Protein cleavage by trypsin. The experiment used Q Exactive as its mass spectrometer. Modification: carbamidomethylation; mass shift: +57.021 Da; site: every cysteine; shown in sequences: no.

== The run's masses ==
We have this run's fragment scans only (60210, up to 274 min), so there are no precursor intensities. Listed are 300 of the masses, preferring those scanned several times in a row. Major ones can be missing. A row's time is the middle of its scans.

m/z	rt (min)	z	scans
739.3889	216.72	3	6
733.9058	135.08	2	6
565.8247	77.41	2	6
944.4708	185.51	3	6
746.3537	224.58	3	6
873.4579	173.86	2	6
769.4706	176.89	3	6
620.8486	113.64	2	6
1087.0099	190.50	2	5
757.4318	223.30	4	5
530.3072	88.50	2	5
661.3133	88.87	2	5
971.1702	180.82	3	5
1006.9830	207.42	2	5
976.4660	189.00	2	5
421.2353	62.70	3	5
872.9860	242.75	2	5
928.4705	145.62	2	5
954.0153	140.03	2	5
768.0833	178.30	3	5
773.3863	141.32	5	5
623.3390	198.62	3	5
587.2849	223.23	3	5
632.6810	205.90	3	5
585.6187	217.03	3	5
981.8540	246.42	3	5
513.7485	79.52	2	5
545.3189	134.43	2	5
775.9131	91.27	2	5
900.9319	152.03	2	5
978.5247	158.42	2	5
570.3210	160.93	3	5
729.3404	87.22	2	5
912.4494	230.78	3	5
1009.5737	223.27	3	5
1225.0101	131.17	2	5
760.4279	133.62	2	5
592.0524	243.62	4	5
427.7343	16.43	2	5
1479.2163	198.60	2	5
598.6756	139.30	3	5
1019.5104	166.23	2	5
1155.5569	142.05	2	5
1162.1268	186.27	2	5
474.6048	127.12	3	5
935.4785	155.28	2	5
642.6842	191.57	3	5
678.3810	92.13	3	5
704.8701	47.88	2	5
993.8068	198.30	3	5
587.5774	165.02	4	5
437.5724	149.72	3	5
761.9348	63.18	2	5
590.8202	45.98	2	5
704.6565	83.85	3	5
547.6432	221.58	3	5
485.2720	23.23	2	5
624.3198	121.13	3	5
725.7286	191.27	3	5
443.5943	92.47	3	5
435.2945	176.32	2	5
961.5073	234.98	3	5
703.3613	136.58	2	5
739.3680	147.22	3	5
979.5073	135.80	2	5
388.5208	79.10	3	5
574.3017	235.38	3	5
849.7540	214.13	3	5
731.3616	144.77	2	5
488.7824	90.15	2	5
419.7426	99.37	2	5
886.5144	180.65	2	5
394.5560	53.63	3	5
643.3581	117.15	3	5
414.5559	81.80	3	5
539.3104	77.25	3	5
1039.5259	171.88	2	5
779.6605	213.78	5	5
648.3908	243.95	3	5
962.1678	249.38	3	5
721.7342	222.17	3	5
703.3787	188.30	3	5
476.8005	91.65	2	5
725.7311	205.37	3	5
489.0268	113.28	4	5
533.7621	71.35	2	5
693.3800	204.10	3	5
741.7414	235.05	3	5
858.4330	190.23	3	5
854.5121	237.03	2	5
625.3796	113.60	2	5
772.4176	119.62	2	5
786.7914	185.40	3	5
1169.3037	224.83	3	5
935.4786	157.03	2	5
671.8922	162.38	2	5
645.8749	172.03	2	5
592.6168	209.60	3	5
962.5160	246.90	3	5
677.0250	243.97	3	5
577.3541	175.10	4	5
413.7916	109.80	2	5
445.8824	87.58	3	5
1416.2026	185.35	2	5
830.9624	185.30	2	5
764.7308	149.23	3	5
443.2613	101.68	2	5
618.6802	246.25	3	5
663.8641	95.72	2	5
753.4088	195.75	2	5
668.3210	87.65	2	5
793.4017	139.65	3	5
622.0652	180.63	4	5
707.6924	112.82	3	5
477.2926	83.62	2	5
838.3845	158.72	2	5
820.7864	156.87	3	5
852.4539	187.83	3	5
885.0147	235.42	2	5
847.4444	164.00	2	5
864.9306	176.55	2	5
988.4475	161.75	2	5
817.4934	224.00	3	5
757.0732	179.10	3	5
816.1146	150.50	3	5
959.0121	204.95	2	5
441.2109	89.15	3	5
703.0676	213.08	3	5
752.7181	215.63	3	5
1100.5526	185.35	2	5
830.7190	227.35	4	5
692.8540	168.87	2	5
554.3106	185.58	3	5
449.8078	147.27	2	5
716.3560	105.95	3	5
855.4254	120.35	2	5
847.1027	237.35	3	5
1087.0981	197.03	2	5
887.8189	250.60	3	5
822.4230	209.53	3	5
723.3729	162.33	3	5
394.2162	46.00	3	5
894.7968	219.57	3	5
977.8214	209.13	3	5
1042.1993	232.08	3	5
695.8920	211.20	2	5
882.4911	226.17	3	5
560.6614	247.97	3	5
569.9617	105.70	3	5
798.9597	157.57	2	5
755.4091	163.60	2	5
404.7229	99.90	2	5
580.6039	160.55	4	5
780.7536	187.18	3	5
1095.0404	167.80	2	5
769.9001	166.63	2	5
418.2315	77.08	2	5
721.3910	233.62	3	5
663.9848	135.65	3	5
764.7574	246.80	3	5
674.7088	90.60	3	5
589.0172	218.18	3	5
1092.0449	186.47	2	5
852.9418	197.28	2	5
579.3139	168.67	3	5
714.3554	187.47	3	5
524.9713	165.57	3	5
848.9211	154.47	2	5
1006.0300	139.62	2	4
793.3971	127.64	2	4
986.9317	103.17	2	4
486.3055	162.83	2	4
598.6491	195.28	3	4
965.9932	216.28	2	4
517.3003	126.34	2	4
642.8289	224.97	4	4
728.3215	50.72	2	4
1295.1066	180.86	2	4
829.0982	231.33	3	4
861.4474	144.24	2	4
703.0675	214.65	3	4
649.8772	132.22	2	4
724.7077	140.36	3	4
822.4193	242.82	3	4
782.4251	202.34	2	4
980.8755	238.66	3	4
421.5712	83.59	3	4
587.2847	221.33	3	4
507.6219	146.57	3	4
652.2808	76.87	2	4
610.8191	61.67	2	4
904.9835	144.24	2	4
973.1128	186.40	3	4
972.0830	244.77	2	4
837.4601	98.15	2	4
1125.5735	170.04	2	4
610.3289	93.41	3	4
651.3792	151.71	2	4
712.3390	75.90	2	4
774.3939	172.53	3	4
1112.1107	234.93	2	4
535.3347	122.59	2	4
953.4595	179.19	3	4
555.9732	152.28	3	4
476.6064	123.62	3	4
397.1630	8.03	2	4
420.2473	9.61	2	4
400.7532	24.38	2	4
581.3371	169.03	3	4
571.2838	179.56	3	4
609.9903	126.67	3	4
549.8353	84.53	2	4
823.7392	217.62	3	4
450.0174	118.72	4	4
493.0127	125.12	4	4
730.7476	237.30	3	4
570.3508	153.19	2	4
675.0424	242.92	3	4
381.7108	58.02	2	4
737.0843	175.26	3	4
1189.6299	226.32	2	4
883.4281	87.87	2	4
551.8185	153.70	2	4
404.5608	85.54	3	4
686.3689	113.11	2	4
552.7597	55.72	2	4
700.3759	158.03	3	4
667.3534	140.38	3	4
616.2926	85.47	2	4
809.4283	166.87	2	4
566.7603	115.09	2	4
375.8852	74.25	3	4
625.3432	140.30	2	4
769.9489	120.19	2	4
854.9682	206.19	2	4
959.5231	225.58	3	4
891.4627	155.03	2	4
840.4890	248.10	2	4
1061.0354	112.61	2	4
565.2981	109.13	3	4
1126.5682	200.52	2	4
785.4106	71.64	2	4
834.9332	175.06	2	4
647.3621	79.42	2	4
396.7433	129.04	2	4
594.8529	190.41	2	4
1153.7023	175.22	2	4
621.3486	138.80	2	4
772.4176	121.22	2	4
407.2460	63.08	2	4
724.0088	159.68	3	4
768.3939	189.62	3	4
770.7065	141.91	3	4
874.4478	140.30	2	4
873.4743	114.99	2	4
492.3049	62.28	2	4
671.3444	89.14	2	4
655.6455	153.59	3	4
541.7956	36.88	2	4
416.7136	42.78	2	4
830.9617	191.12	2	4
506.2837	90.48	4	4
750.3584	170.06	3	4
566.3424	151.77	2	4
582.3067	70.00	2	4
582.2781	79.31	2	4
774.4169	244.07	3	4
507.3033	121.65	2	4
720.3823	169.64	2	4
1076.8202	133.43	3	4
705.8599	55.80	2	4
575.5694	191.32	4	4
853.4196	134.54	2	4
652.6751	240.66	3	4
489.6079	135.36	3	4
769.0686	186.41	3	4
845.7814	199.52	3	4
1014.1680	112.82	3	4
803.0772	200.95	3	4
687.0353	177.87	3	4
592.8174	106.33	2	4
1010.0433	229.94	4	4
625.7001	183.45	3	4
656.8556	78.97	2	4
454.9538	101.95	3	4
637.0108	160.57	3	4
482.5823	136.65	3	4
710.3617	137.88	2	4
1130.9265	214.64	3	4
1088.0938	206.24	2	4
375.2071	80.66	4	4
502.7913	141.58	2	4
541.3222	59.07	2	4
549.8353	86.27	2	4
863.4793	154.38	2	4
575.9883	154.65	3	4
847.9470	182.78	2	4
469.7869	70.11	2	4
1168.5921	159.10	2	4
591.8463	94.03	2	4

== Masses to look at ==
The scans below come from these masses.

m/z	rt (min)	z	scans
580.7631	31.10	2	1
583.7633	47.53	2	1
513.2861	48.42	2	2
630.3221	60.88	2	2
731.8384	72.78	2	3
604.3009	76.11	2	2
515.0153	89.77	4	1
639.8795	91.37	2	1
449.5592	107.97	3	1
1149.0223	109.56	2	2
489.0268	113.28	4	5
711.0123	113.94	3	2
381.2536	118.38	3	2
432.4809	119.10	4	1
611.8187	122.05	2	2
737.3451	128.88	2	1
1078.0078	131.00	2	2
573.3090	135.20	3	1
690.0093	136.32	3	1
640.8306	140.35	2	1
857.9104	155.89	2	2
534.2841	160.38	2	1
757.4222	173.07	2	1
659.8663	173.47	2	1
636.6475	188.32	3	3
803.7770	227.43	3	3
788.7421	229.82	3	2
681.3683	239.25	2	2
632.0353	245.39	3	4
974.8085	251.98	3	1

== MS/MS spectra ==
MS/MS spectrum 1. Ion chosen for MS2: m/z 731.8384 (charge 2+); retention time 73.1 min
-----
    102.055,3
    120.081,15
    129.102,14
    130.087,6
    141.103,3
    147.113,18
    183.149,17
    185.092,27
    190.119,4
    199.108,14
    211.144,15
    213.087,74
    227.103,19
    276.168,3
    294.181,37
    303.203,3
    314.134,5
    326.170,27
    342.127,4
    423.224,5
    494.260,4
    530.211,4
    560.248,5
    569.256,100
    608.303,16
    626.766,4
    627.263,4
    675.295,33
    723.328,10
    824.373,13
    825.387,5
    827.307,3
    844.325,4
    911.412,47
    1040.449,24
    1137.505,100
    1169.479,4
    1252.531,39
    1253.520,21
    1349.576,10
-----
Assigned peaks: {"y1 +K": 147.113, "y2 +F": 294.181, "y4 +AE": 494.260, "y5 +N": 608.303, "y6 +D": 723.328, "y7 +T": 824.373, "y8 +S": 911.412, "y10 +PE": 1137.505, "y10++": 569.256, "y11 +D": 1252.531, "y11++": 626.766, "y12 +P": 1349.576, "y12++": 675.295, "b2 +IP": 211.144, "b3 +D": 326.170, "b4 +P": 423.224, "b10": 1040.449, "y1-H2O": 129.102, "y1-NH3": 130.087, "y2-H2O": 276.168, "y10-H2O++": 560.248, "a2": 183.149, "int. PD-CO": 185.092, "int. PE-CO": 199.108, "int. PD": 213.087, "int. PE": 227.103, "int. PES": 314.134, "int. DPE": 342.127, "int. PESTD": 530.211, "int. PDPEST": 627.263, "Imm-E": 102.055, "Imm-F": 120.081}
Top candidate: IPDPESTDNAEFK, probability 99%

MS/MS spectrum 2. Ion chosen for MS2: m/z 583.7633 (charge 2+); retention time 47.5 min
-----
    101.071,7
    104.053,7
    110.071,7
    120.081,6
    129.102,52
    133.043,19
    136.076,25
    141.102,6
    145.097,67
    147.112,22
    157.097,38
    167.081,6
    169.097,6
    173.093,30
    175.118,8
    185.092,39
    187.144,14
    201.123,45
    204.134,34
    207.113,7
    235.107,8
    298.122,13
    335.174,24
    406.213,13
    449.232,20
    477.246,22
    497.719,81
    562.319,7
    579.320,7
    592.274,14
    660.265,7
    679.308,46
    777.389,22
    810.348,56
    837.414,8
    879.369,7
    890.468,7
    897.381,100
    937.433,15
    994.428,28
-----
Assigned peaks: {"y1 +K": 147.112, "y2 +G": 204.134, "y3 +M": 335.174, "y4 +A": 406.213, "y5 +A": 477.246, "y6 +D": 592.274, "y7 +S": 679.308, "y8 +M": 810.348, "y9 +S": 897.381, "y10 +P": 994.428, "y10++": 497.719, "b2 +TA": 173.093, "y1-H2O": 129.102, "y9-H2O": 879.369, "a2": 145.097, "int. AP-CO": 141.102, "int. PS-CO": 157.097, "int. PS-H2O": 167.081, "int. AP": 169.097, "int. PS": 185.092, "Imm-M": 104.053}
Top candidate: TAPSMSDAAMGK, probability 99%

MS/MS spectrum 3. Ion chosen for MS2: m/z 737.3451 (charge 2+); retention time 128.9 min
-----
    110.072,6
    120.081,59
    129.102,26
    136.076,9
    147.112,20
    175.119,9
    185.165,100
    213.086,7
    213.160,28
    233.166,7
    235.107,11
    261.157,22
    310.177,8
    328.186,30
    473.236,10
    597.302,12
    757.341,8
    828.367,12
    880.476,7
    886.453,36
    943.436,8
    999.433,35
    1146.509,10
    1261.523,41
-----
Assigned peaks: {"y1 +K": 147.112, "y2 +Y": 310.177, "y4 +WT": 597.302, "y5 +C": 757.341, "y6 +A": 828.367, "y8 +GN": 999.433, "y9 +F": 1146.509, "y10 +D": 1261.523, "b2 +LV": 213.160, "b3 +D": 328.186, "y1-H2O": 129.102, "a2": 185.165, "Imm-F": 120.081, "Imm-Y": 136.076}
Top candidate: LVDFGNACWTYK, probability 99%

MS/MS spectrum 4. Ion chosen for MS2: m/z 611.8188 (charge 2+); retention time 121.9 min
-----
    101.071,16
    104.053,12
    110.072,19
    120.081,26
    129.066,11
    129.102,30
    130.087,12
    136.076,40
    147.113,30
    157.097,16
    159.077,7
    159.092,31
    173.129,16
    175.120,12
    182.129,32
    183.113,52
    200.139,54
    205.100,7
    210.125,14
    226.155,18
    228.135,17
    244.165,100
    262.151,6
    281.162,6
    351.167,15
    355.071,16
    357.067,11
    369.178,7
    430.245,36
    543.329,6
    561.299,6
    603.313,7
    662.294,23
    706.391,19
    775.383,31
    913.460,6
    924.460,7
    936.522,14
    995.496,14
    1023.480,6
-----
Assigned peaks: {"y1 +K": 147.113, "y2 +P": 244.165, "y3 +W": 430.245, "y4 +L": 543.329, "y5 +Y": 706.391, "y7 +SM": 924.460, "y8 +A": 995.496, "b2 +QV": 228.135, "y1-H2O": 129.102, "y1-NH3": 130.087, "y2-H2O": 226.155, "b2-H2O": 210.125, "b3-H2O": 281.162, "b4-NH3": 369.178, "b6-H2O": 662.294, "b7-H2O": 775.383, "a1": 101.071, "a2": 200.139, "int. AS": 159.077, "Imm-M": 104.053, "Imm-Y": 136.076, "Imm-W": 159.092}
Top candidate: QVASMYLWPK, probability 99%

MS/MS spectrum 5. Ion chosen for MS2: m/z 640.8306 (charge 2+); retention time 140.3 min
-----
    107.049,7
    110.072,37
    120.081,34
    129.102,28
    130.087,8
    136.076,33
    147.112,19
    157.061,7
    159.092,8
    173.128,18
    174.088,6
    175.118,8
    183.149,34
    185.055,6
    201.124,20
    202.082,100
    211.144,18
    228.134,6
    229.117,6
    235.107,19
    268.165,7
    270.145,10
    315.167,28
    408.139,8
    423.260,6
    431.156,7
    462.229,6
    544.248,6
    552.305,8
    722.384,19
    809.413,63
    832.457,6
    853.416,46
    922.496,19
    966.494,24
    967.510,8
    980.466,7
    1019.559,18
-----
Assigned peaks: {"y1 +K": 147.112, "y3 +YI": 423.260, "y4 +E": 552.305, "y6 +WD": 853.416, "y7 +L": 966.494, "b2 +SN": 202.082, "b3 +I": 315.167, "y1-H2O": 129.102, "y1-NH3": 130.087, "b2-NH3": 185.055, "a2": 174.088, "int. NI": 228.134, "int. DEY": 408.139, "int. WDE": 431.156, "Imm-Y": 136.076, "Imm-W": 159.092}
Top candidate: SNILWDEYIK, probability 95%

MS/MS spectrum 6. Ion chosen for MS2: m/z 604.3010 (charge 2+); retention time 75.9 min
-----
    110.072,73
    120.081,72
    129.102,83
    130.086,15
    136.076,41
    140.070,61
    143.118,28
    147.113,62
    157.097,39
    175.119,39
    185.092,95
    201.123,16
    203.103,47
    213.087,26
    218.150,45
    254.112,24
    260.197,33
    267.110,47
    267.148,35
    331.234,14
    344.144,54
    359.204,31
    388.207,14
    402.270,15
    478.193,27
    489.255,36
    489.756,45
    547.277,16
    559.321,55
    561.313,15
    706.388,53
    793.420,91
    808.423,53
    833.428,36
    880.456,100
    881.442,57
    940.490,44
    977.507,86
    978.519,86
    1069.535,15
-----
Assigned peaks: {"y1 +R": 175.119, "y3 +SP": 359.204, "y5 +SL": 559.321, "y6 +F": 706.388, "y7 +S": 793.420, "y8 +S": 880.456, "y9 +P": 977.507, "y9++": 489.255, "y7-H2O++": 388.207, "b2-H2O": 213.087, "a2": 203.103, "Imm-F": 120.081, "y9++ isotope": 489.756}
Top candidate: ETPSSFSLSPR, probability 99%
Likely also present: ETGLDQYAIAK [z=2] - y1 147.113, y2 218.150, y3 331.234, y4 402.270, y7 808.423, y9 978.519

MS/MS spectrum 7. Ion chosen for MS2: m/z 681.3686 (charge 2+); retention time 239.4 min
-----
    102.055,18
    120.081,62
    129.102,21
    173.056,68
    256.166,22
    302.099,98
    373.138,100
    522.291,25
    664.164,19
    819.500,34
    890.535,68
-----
Assigned peaks: {"y4": 522.291, "y7 +AII": 819.500, "y8 +A": 890.535, "b1 +[+43.0058]-E": 173.056, "b2 +E": 302.099, "b3 +A": 373.138, "y1-H2O": 129.102, "int. AAI": 256.166, "Imm-E": 102.055, "Imm-F": 120.081}
Top candidate: [+43.0058]-EEAVAAIIEFVK, probability 90%

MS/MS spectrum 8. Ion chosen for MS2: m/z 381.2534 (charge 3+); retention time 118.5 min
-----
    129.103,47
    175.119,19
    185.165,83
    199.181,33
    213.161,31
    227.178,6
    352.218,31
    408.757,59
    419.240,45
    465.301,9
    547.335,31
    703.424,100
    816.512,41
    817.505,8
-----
Assigned peaks: {"y1 +R": 175.119, "y3 +PF": 419.240, "y4 +K": 547.335, "y6 +GV": 703.424, "y6++": 352.218, "y7 +L": 816.512, "y7++": 408.757, "y8++ +I": 465.301, "b2 +LV": 213.161, "a2": 185.165, "int. IL-CO": 199.181, "int. IL": 227.178}
Top candidate: LVILGVKPFR, probability 99%

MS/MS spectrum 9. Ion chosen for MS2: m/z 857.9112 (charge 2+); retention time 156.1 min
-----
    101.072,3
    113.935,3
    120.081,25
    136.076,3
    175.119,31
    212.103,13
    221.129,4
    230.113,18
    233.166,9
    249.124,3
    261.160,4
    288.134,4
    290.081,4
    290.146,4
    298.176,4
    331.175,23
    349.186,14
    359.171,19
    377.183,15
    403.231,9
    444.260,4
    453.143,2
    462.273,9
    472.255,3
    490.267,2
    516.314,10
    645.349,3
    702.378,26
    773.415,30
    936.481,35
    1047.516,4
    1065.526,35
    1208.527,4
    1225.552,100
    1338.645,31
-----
Assigned peaks: {"y1 +R": 175.119, "y2 +D": 290.146, "y3 +I": 403.231, "y6 +GE[+14.0157]V": 702.378, "y7 +A": 773.415, "y8 +Y": 936.481, "y9 +E": 1065.526, "y10 +C": 1225.552, "y11 +I": 1338.645, "b3 +AGT": 230.113, "b4 +F": 377.183, "b5 +I": 490.267, "y9-H2O": 1047.516, "y10-NH3": 1208.527, "b3-H2O": 212.103, "b4-H2O": 359.171, "b5-H2O": 472.255, "a2": 101.072, "a4": 349.186, "a5": 462.273, "int. TF-CO": 221.129, "int. FI-CO": 233.166, "int. TF": 249.124, "int. FI": 261.160, "int. CE": 290.081, "int. CEY": 453.143, "Imm-F": 120.081, "Imm-Y": 136.076}
Top candidate: AGTFICEYAGE[+14.0157]VIDR, probability 40%

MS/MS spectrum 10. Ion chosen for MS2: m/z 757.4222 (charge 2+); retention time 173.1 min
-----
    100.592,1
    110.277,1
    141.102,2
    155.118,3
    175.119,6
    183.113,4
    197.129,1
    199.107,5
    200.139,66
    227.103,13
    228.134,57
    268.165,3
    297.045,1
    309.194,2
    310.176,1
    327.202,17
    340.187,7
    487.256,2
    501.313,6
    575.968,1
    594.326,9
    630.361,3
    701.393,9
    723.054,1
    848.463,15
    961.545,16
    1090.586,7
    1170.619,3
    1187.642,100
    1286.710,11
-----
Assigned peaks: {"y1 +R": 175.119, "y4 +NLV": 501.313, "y5 +E": 630.361, "y6 +A": 701.393, "y7 +F": 848.463, "y8 +L": 961.545, "y9 +E": 1090.586, "y10 +P": 1187.642, "y10++": 594.326, "y11 +V": 1286.710, "b2 +NI": 228.134, "b3 +V": 327.202, "y10-NH3": 1170.619, "b3-H2O": 309.194, "b3-NH3": 310.176, "a2": 200.139, "int. VP": 197.129, "int. PE-CO": 199.107, "int. PE": 227.103, "int. PEL": 340.187, "int. PELF": 487.256}
Top candidate: NIVPELFAENLVR, probability 99%

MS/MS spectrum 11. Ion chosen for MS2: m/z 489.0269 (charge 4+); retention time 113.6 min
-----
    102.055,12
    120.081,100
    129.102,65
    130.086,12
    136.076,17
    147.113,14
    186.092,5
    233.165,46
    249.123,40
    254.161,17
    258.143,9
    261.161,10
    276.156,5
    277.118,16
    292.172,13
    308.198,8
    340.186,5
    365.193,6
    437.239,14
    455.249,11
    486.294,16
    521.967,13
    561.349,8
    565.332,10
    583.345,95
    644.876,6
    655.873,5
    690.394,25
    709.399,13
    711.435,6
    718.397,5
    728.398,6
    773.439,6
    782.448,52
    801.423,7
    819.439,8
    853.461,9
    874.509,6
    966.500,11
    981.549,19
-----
Assigned peaks: no assignments
Top candidate: no reliable match

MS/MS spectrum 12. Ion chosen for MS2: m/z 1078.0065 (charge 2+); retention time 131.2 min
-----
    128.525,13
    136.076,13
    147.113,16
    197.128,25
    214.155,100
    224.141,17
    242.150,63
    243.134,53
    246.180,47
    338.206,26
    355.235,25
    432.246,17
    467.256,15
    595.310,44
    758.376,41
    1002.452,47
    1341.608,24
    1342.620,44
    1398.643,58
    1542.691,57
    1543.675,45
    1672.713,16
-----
Assigned peaks: {"y1 +K": 147.113, "y2 +V": 246.180, "y4 +AD": 432.246, "y5 +Y": 595.310, "y6 +Y": 758.376, "y8 +DE": 1002.452, "y11 +PEI": 1341.608, "y12 +G": 1398.643, "y14 +GS": 1542.691, "b2 +QI": 242.150, "b3 +L": 355.235, "b2-H2O": 224.141, "b3-NH3": 338.206, "b4-NH3": 467.256, "b14-NH3": 1543.675, "a2": 214.155, "int. LE": 243.134, "Imm-Y": 136.076}
Top candidate: QILEEGSGPEIDEYYADVK, probability 99%

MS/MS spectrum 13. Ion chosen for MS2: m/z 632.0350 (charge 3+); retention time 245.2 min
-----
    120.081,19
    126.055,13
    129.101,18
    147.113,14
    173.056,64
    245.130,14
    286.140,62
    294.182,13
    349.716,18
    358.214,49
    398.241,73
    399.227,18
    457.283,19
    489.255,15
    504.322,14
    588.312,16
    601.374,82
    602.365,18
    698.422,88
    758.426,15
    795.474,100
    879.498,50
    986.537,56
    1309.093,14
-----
Assigned peaks: {"y1 +K": 147.113, "y2 +F": 294.182, "y4 +PL": 504.322, "y5 +P": 601.374, "y6 +P": 698.422, "y6++": 349.716, "y7 +P": 795.474, "y7++": 398.241, "b4": 457.283, "b5 +M": 588.312, "b7 +LG": 758.426, "b9 +LD": 986.537, "y1-H2O": 129.101, "int. PF": 245.130, "int. GLD": 286.140, "int. PFL": 358.214, "int. PFLM": 489.255, "Imm-F": 120.081}
Top candidate: VPFLMLGLDLPPPPLFK, probability 99%

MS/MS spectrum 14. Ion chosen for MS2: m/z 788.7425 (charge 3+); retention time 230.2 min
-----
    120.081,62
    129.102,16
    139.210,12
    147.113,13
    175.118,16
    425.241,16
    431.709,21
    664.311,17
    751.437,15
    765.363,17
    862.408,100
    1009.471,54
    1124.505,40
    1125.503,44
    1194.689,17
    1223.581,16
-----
Assigned peaks: {"y1 +R": 175.118, "y5": 664.311, "y6 +T": 765.363, "y7 +P": 862.408, "y7++": 431.709, "y8 +F": 1009.471, "y9 +D": 1124.505, "y10 +V": 1223.581, "b4-H2O": 425.241, "b7-H2O": 751.437, "Imm-F": 120.081, "y9 isotope": 1125.503}
Top candidate: ESIILNVLSATVDFPTCESIR, probability 90%

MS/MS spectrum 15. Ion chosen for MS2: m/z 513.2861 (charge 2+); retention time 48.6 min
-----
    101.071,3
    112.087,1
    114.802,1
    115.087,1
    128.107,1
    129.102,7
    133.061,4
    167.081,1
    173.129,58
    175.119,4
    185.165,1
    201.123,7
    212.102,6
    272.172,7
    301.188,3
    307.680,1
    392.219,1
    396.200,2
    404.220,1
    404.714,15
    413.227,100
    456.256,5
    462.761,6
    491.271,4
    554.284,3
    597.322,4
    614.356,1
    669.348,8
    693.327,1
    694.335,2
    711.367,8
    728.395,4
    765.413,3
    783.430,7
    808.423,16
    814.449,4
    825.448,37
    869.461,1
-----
Assigned peaks: {"y1 +R": 175.119, "y2 +P": 272.172, "y4 +WR": 614.356, "y4++": 307.680, "y5 +N": 728.395, "y6 +P": 825.448, "y6++": 413.227, "y7++ +V": 462.761, "b2 +TV": 201.123, "y4-NH3": 597.322, "y5-NH3": 711.367, "y6-NH3": 808.423, "y6-NH3++": 404.714, "a2": 173.129, "int. PN": 212.102, "int. PNWR": 554.284, "Imm-R-NH3": 112.087}
Top candidate: TVPNWRPR, probability 99%

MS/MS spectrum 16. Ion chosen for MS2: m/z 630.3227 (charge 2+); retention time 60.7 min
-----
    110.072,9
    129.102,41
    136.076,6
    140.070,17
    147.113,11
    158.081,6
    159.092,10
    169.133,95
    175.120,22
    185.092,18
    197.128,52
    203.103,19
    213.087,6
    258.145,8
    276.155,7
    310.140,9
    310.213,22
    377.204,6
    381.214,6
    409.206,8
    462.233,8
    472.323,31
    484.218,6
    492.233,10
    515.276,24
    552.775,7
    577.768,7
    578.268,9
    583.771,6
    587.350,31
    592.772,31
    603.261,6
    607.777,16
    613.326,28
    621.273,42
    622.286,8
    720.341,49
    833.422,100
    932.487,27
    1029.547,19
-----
Assigned peaks: {"y1 +K": 147.113, "y2 +E": 276.155, "y3 +T": 377.204, "y4 +D": 492.233, "y5 +E": 621.273, "y6 +V": 720.341, "y7 +L": 833.422, "y8 +V": 932.487, "y9 +P": 1029.547, "y9++": 515.276, "y1-H2O": 129.102, "y2-H2O": 258.145, "y5-H2O": 603.261, "b2-H2O": 213.087, "b3-H2O": 310.140, "b4-H2O": 409.206, "a2": 203.103, "int. PV-CO": 169.133, "int. PV": 197.128, "int. PVL": 310.213}
Top candidate: ETPVLVEDTEK, probability 99%

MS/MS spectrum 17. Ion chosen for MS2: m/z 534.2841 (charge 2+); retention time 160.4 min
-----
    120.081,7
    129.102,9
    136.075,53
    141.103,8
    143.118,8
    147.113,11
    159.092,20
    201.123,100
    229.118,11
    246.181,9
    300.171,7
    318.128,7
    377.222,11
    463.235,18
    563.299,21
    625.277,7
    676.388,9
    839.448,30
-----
Assigned peaks: {"y1 +K": 147.113, "y2 +V": 246.181, "y3 +M": 377.222, "y4 +W": 563.299, "y5 +L": 676.388, "y6 +Y": 839.448, "b2 +DL": 229.118, "y1-H2O": 129.102, "a2": 201.123, "int. LW": 300.171, "int. WM": 318.128, "int. YLW": 463.235, "Imm-Y": 136.075, "Imm-W": 159.092}
Top candidate: DLYLWMVK, probability 99%

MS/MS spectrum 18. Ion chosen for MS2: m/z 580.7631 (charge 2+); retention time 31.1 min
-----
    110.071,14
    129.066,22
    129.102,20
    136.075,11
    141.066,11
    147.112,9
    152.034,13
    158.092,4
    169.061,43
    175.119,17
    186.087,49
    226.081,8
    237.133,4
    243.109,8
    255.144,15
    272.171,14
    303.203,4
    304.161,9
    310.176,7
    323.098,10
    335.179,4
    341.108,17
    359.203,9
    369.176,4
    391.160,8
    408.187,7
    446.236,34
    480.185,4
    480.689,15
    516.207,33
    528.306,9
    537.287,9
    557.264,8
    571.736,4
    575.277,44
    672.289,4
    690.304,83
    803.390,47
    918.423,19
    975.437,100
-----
Assigned peaks: {"y1 +R": 175.119, "y2 +P": 272.171, "y3 +S": 359.203, "y4 +S": 446.236, "y5 +E": 575.277, "y6 +D": 690.304, "y7 +I": 803.390, "y8 +D": 918.423, "y9 +G": 975.437, "b2 +GQ": 186.087, "b3 +G": 243.109, "y2-NH3": 255.144, "y5-H2O": 557.264, "y6-H2O": 672.289, "b2-NH3": 169.061, "b3-NH3": 226.081, "b4-NH3": 341.108, "a2": 158.092}
Top candidate: GQGDIDESSPR, probability 99%

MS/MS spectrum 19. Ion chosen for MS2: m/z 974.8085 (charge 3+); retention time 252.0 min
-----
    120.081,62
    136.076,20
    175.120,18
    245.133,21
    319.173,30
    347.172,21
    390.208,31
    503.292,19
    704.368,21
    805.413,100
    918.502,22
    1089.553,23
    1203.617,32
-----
Assigned peaks: {"y1 +R": 175.120, "y3 +GS": 319.173, "y4 +A": 390.208, "y5 +L": 503.292, "y7 +SN": 704.368, "y8 +T": 805.413, "y9 +L": 918.502, "y11 +NG": 1089.553, "y12 +N": 1203.617, "b2 +LM": 245.133, "int. FAQ": 347.172, "Imm-F": 120.081, "Imm-Y": 136.076}
Top candidate: LMFAQFSELVNEFYNNGLTSNLAGSR, probability 90%

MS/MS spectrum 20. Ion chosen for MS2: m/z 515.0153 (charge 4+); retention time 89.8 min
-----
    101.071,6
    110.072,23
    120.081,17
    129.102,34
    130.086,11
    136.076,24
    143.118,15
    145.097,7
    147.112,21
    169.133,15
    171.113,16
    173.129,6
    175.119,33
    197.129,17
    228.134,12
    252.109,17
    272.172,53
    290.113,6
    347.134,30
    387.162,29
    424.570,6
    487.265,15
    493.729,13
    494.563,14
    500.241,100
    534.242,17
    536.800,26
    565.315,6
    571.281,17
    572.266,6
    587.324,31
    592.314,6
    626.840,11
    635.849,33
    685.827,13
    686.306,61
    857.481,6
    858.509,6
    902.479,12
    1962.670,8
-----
Assigned peaks: {"y1 +R": 175.119, "y2 +P": 272.172, "y7": 902.479, "y8++ +A": 487.265, "y9++ +V": 536.800, "y10++ +T": 587.324, "y11++ +P": 635.849, "b3 +RDD": 387.162, "b4 +I": 500.241, "b5 +A": 571.281, "b6 +D": 686.306, "y11-H2O++": 626.840, "int. VA-CO": 143.118, "int. VA": 171.113, "Imm-F": 120.081}
Top candidate: RDDIADTPTVATPFREPR, probability 99%

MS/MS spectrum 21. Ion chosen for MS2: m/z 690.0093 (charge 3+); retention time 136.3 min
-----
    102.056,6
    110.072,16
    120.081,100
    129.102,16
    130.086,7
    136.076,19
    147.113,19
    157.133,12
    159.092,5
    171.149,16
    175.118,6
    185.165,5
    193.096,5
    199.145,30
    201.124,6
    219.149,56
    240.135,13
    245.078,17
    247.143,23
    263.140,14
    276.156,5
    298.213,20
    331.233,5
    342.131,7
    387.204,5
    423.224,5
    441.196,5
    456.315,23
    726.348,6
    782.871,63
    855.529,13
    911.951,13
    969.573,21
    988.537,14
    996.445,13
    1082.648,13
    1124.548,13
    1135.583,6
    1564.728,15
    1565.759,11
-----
Assigned peaks: {"y1 +K": 147.113, "y2 +E": 276.156, "y3 +F": 423.224, "y8": 996.445, "y9 +K": 1124.548, "y13": 1564.728, "y13++": 782.871, "b2 +VF": 247.143, "y1-H2O": 129.102, "y1-NH3": 130.086, "b4-H2O": 387.204, "a2": 219.149, "int. ED": 245.078, "int. PED": 342.131, "int. VPED": 441.196, "Imm-E": 102.056, "Imm-F": 120.081}
Top candidate: VFASVPEDVKSDEELFEK, probability 90%

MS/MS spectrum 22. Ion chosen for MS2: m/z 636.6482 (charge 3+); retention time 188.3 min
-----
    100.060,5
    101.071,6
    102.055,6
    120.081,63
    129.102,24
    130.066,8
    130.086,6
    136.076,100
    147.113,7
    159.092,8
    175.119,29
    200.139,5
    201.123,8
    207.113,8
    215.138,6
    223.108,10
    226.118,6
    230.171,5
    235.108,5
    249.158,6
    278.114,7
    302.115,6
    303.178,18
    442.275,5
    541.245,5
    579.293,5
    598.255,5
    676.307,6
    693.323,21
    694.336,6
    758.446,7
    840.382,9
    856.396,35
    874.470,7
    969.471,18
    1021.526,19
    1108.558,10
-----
Assigned peaks: {"y1 +R": 175.119, "y2 +Q": 303.178, "y4 +FE": 579.293, "y5 +N": 693.323, "y6 +Y": 856.396, "y7 +L": 969.471, "b8": 840.382, "y5-NH3": 676.307, "a2": 215.138, "int. GPA": 226.118, "int. YN": 278.114, "int. WD": 302.115, "Imm-Q": 101.071, "Imm-E": 102.055, "Imm-F": 120.081, "Imm-Y": 136.076, "Imm-W": 159.092}
Top candidate: IEGPAAWDVLYNFEQR, probability 90%

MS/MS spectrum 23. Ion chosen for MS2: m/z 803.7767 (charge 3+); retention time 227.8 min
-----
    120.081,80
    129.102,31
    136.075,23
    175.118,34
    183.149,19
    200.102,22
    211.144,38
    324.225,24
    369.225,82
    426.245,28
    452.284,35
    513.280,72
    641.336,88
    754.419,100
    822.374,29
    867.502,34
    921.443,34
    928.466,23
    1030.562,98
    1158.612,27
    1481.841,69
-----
Assigned peaks: {"y1 +R": 175.118, "y3 +PP": 369.225, "y4 +G": 426.245, "y5 +S": 513.280, "y6 +Q": 641.336, "y7 +I": 754.419, "y8 +L": 867.502, "y9 +Y": 1030.562, "y10 +Q": 1158.612, "y13 +PLL": 1481.841, "b2 +AQ": 200.102, "b10": 928.466, "int. IP-CO": 183.149, "int. IP": 211.144, "int. IPL": 324.225, "int. PLLQ": 452.284, "Imm-Y": 136.075}
Top candidate: AQSVAASEAIPLLQYLIQSGPPR, probability 99%

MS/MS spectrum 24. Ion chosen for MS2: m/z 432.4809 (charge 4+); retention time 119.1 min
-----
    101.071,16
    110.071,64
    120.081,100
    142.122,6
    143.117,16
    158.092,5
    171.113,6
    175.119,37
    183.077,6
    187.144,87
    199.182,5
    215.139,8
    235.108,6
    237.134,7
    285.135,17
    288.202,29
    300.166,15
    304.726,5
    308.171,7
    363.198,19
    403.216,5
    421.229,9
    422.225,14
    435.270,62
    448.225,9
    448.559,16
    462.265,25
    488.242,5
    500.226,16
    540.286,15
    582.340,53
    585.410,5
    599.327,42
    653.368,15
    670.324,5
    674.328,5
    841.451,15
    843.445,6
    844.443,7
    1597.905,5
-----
Assigned peaks: {"y1 +R": 175.119, "y3 +ST": 363.198, "y4 +V": 462.265, "y5 +H": 599.327, "y5++": 300.166, "y7 +PF": 843.445, "y7++": 422.225, "y11+++": 448.225, "b2 +TI": 215.139, "y1-NH3": 158.092, "a2": 187.144, "int. AV-CO": 143.117, "int. AV": 171.113, "int. VH": 237.134, "int. HF": 285.135, "int. AVH": 308.171, "int. HFTN": 500.226, "Imm-H": 110.071, "Imm-F": 120.081}
Top candidate: TIAVHFTNPFHVSTR, probability 99%

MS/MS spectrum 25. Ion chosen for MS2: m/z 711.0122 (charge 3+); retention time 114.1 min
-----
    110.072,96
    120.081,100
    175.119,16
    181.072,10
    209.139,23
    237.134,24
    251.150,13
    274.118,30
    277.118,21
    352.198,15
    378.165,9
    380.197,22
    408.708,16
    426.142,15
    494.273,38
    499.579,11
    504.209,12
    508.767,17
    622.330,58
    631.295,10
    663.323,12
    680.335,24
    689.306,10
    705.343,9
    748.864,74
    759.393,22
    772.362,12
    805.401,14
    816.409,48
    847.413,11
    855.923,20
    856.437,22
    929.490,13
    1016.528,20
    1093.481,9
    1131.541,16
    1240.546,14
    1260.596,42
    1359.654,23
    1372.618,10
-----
Assigned peaks: no assignments
Top candidate: unidentified

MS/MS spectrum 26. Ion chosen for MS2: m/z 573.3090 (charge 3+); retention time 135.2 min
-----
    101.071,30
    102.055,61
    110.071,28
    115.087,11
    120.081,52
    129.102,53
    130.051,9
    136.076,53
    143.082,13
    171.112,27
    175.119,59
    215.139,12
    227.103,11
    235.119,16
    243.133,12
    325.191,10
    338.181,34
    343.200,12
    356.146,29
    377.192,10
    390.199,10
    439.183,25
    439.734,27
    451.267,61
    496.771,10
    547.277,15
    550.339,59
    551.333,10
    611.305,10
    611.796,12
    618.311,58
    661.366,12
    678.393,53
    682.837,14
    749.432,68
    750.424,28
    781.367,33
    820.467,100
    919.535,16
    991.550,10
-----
Assigned peaks: {"y1 +R": 175.119, "y2 +Y": 338.181, "y3 +L": 451.267, "y4 +V": 550.339, "y5 +Q": 678.393, "y6 +A": 749.432, "y7 +A": 820.467, "y8 +V": 919.535, "b2 +LG": 171.112, "b4 +AT": 343.200, "y5-NH3": 661.366, "b4-H2O": 325.191, "b8-H2O": 781.367, "int. AA-CO": 115.087, "int. AA": 143.082, "int. PE": 227.103, "int. PEE": 356.146, "Imm-Q": 101.071, "Imm-E": 102.055, "Imm-Y": 136.076}
Top candidate: LGATPEETVAAQVLYR, probability 99%

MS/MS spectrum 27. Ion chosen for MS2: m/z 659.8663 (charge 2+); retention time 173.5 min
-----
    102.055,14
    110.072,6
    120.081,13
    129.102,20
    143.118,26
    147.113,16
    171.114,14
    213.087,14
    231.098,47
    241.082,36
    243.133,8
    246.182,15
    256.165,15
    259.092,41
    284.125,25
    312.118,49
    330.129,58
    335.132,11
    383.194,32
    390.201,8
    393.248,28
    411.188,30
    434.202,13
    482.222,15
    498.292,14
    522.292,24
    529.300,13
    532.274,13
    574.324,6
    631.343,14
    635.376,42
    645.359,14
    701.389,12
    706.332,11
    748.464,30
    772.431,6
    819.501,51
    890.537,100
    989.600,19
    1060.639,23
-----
Relative to scan 7, this peptide measures about 43.00 Da lighter. Recurring here: scan 7's y4, y7 and y8. Shifted by that mass: that scan's b2 to 259.092, b3 to 330.129.
Assigned peaks: {"y1 +K": 147.113, "y2 +V": 246.182, "y3 +F": 393.248, "y4 +E": 522.292, "y5 +I": 635.376, "y6 +I": 748.464, "y7 +A": 819.501, "y8 +A": 890.537, "y9 +V": 989.600, "y10 +A": 1060.639, "b2 +EE": 259.092, "b3 +A": 330.129, "y1-H2O": 129.102, "b2-H2O": 241.082, "b3-H2O": 312.118, "b4-H2O": 411.188, "b5-H2O": 482.222, "a1": 102.055, "a2": 231.098, "int. AV-CO": 143.118, "int. AV": 171.114, "int. IE": 243.133, "int. AAI": 256.165, "int. IEF": 390.201, "Imm-F": 120.081}
Top candidate: EEAVAAIIEFVK, probability 99%

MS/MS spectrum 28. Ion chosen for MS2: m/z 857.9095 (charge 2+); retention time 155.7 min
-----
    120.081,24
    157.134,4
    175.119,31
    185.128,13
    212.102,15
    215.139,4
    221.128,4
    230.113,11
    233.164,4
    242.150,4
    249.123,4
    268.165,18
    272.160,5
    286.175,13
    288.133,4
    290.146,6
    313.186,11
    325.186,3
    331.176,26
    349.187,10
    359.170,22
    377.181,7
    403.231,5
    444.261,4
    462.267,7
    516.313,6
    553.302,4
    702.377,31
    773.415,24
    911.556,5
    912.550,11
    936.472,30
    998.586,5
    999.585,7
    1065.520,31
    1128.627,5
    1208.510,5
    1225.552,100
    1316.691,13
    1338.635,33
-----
Assigned peaks: {"y1 +R": 175.119, "y2 +D": 290.146, "y3 +I": 403.231, "y6 +GE[+14.0157]V": 702.377, "y7 +A": 773.415, "y8 +Y": 936.472, "y9 +E": 1065.520, "y10 +C": 1225.552, "y11 +I": 1338.635, "b3 +AGT": 230.113, "b4 +F": 377.181, "b3-H2O": 212.102, "b4-H2O": 359.170, "a4": 349.187, "int. TF-CO": 221.128, "int. TF": 249.123, "Imm-F": 120.081}
Top candidate: AGTFICEYAGE[+14.0157]VIDR, probability 50% or AGTFICEYAGEVID[+14.0157]R, probability 5%
The fragments leave the site open.

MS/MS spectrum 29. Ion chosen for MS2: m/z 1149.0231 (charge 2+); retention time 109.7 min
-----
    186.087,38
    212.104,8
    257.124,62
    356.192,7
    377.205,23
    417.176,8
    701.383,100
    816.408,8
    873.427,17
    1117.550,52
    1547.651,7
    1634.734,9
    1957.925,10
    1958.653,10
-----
Assigned peaks: {"y3 +TEK": 377.205, "y6 +PNL": 701.383, "y7 +D": 816.408, "y8 +G": 873.427, "y10 +PF": 1117.550, "y15": 1634.734, "b2 +AN": 186.087, "b3 +A": 257.124, "b4 +V": 356.192, "int. NP": 212.104, "int. PFGD": 417.176}
Top candidate: ANAVSGYSNDSNPFGDPNLTEK, probability 90%

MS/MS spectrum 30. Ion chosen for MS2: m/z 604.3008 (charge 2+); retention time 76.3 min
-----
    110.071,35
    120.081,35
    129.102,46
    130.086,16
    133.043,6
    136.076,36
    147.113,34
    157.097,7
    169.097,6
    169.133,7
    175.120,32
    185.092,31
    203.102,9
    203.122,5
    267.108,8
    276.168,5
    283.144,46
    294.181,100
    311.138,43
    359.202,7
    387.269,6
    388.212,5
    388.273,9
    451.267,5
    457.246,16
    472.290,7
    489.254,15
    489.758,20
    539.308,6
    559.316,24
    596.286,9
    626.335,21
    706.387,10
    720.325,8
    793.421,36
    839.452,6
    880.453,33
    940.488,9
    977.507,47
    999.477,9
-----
Same precursor as scan 6 and at about the same time. Recurring here: that scan's y1, y3, y5, y6, y7, y8, y9 and y9++.
Assigned peaks: {"y1 +R": 175.120, "y3 +SP": 359.202, "y4 +L": 472.290, "y5 +S": 559.316, "y6 +F": 706.387, "y7 +S": 793.421, "y8 +S": 880.453, "y9 +P": 977.507, "y9++": 489.254, "y7-H2O++": 388.212, "a2": 203.102, "Imm-F": 120.081}
Top candidate: ETPSSFSLSPR, probability 99%

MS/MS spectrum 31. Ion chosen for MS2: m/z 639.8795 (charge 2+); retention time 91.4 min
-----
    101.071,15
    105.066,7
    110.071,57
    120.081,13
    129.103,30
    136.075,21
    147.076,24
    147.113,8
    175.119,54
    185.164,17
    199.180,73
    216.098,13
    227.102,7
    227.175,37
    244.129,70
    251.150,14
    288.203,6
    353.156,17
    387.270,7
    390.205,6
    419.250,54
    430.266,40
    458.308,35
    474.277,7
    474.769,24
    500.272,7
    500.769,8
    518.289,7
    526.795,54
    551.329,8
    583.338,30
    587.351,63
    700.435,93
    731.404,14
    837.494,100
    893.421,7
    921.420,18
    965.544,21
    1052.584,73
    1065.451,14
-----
Assigned peaks: {"y1 +R": 175.119, "y2 +I": 288.203, "y3 +V": 387.270, "y4 +A": 458.308, "y5 +E": 587.351, "y6 +L": 700.435, "y7 +H": 837.494, "y7++": 419.250, "y8 +Q": 965.544, "y9 +S": 1052.584, "y9++": 526.795, "y10++ +L": 583.338, "b2 +LL": 227.175, "y8-H2O++": 474.277, "y8-NH3++": 474.769, "a2": 199.180, "int. SQ": 216.098, "int. HL": 251.150, "int. SQH": 353.156, "Imm-Q": 101.071, "Imm-H": 110.071}
Top candidate: LLSQHLEAVIR, probability 99%

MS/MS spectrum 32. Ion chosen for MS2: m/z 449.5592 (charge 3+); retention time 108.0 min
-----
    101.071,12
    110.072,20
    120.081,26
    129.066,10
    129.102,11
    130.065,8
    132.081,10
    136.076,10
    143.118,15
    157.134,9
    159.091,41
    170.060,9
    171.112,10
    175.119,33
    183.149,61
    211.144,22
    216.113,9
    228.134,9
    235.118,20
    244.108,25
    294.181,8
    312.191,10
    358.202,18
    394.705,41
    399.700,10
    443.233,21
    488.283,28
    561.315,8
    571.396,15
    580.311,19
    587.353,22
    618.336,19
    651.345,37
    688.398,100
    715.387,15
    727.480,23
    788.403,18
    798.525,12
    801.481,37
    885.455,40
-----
Assigned peaks: {"y1 +R": 175.119, "y5": 651.345, "y6 +H": 788.403, "y6++": 394.705, "y7 +P": 885.455, "y7++": 443.233, "b2 +AG": 129.066, "a2": 101.071, "Imm-H": 110.072, "Imm-F": 120.081, "Imm-Y": 136.076, "Imm-W": 159.091}
Top candidate: AGWFPHGYIE[+14.0157]R, probability 70%

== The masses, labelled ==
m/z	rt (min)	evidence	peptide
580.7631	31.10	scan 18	GQGDIDESSPR
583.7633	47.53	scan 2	TAPSMSDAAMGK
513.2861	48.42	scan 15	TVPNWRPR
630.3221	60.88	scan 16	ETPVLVEDTEK
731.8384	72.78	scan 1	IPDPESTDNAEFK
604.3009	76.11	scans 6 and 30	ETPSSFSLSPR
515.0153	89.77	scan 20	RDDIADTPTVATPFREPR
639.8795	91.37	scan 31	LLSQHLEAVIR
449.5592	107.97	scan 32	AGWFPHGYIE[+14.0157]R (uncertain)
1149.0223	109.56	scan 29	ANAVSGYSNDSNPFGDPNLTEK
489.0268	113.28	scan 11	no label
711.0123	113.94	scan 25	no label
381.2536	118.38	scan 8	LVILGVKPFR
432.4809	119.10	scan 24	TIAVHFTNPFHVSTR
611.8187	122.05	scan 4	QVASMYLWPK
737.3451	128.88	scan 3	LVDFGNACWTYK
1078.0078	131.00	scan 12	QILEEGSGPEIDEYYADVK
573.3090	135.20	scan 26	LGATPEETVAAQVLYR
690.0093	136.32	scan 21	VFASVPEDVKSDEELFEK
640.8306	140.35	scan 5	SNILWDEYIK
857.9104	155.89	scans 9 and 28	AGTFICEYAGE[+14.0157]VIDR (only a guess)
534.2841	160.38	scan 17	DLYLWMVK
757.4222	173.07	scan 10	NIVPELFAENLVR
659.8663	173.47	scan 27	EEAVAAIIEFVK
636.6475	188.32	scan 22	IEGPAAWDVLYNFEQR
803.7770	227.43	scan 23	AQSVAASEAIPLLQYLIQSGPPR
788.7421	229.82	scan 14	ESIILNVLSATVDFPTCESIR
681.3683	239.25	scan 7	[+43.0058]-EEAVAAIIEFVK
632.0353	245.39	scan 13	VPFLMLGLDLPPPPLFK
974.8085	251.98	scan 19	LMFAQFSELVNEFYNNGLTSNLAGSR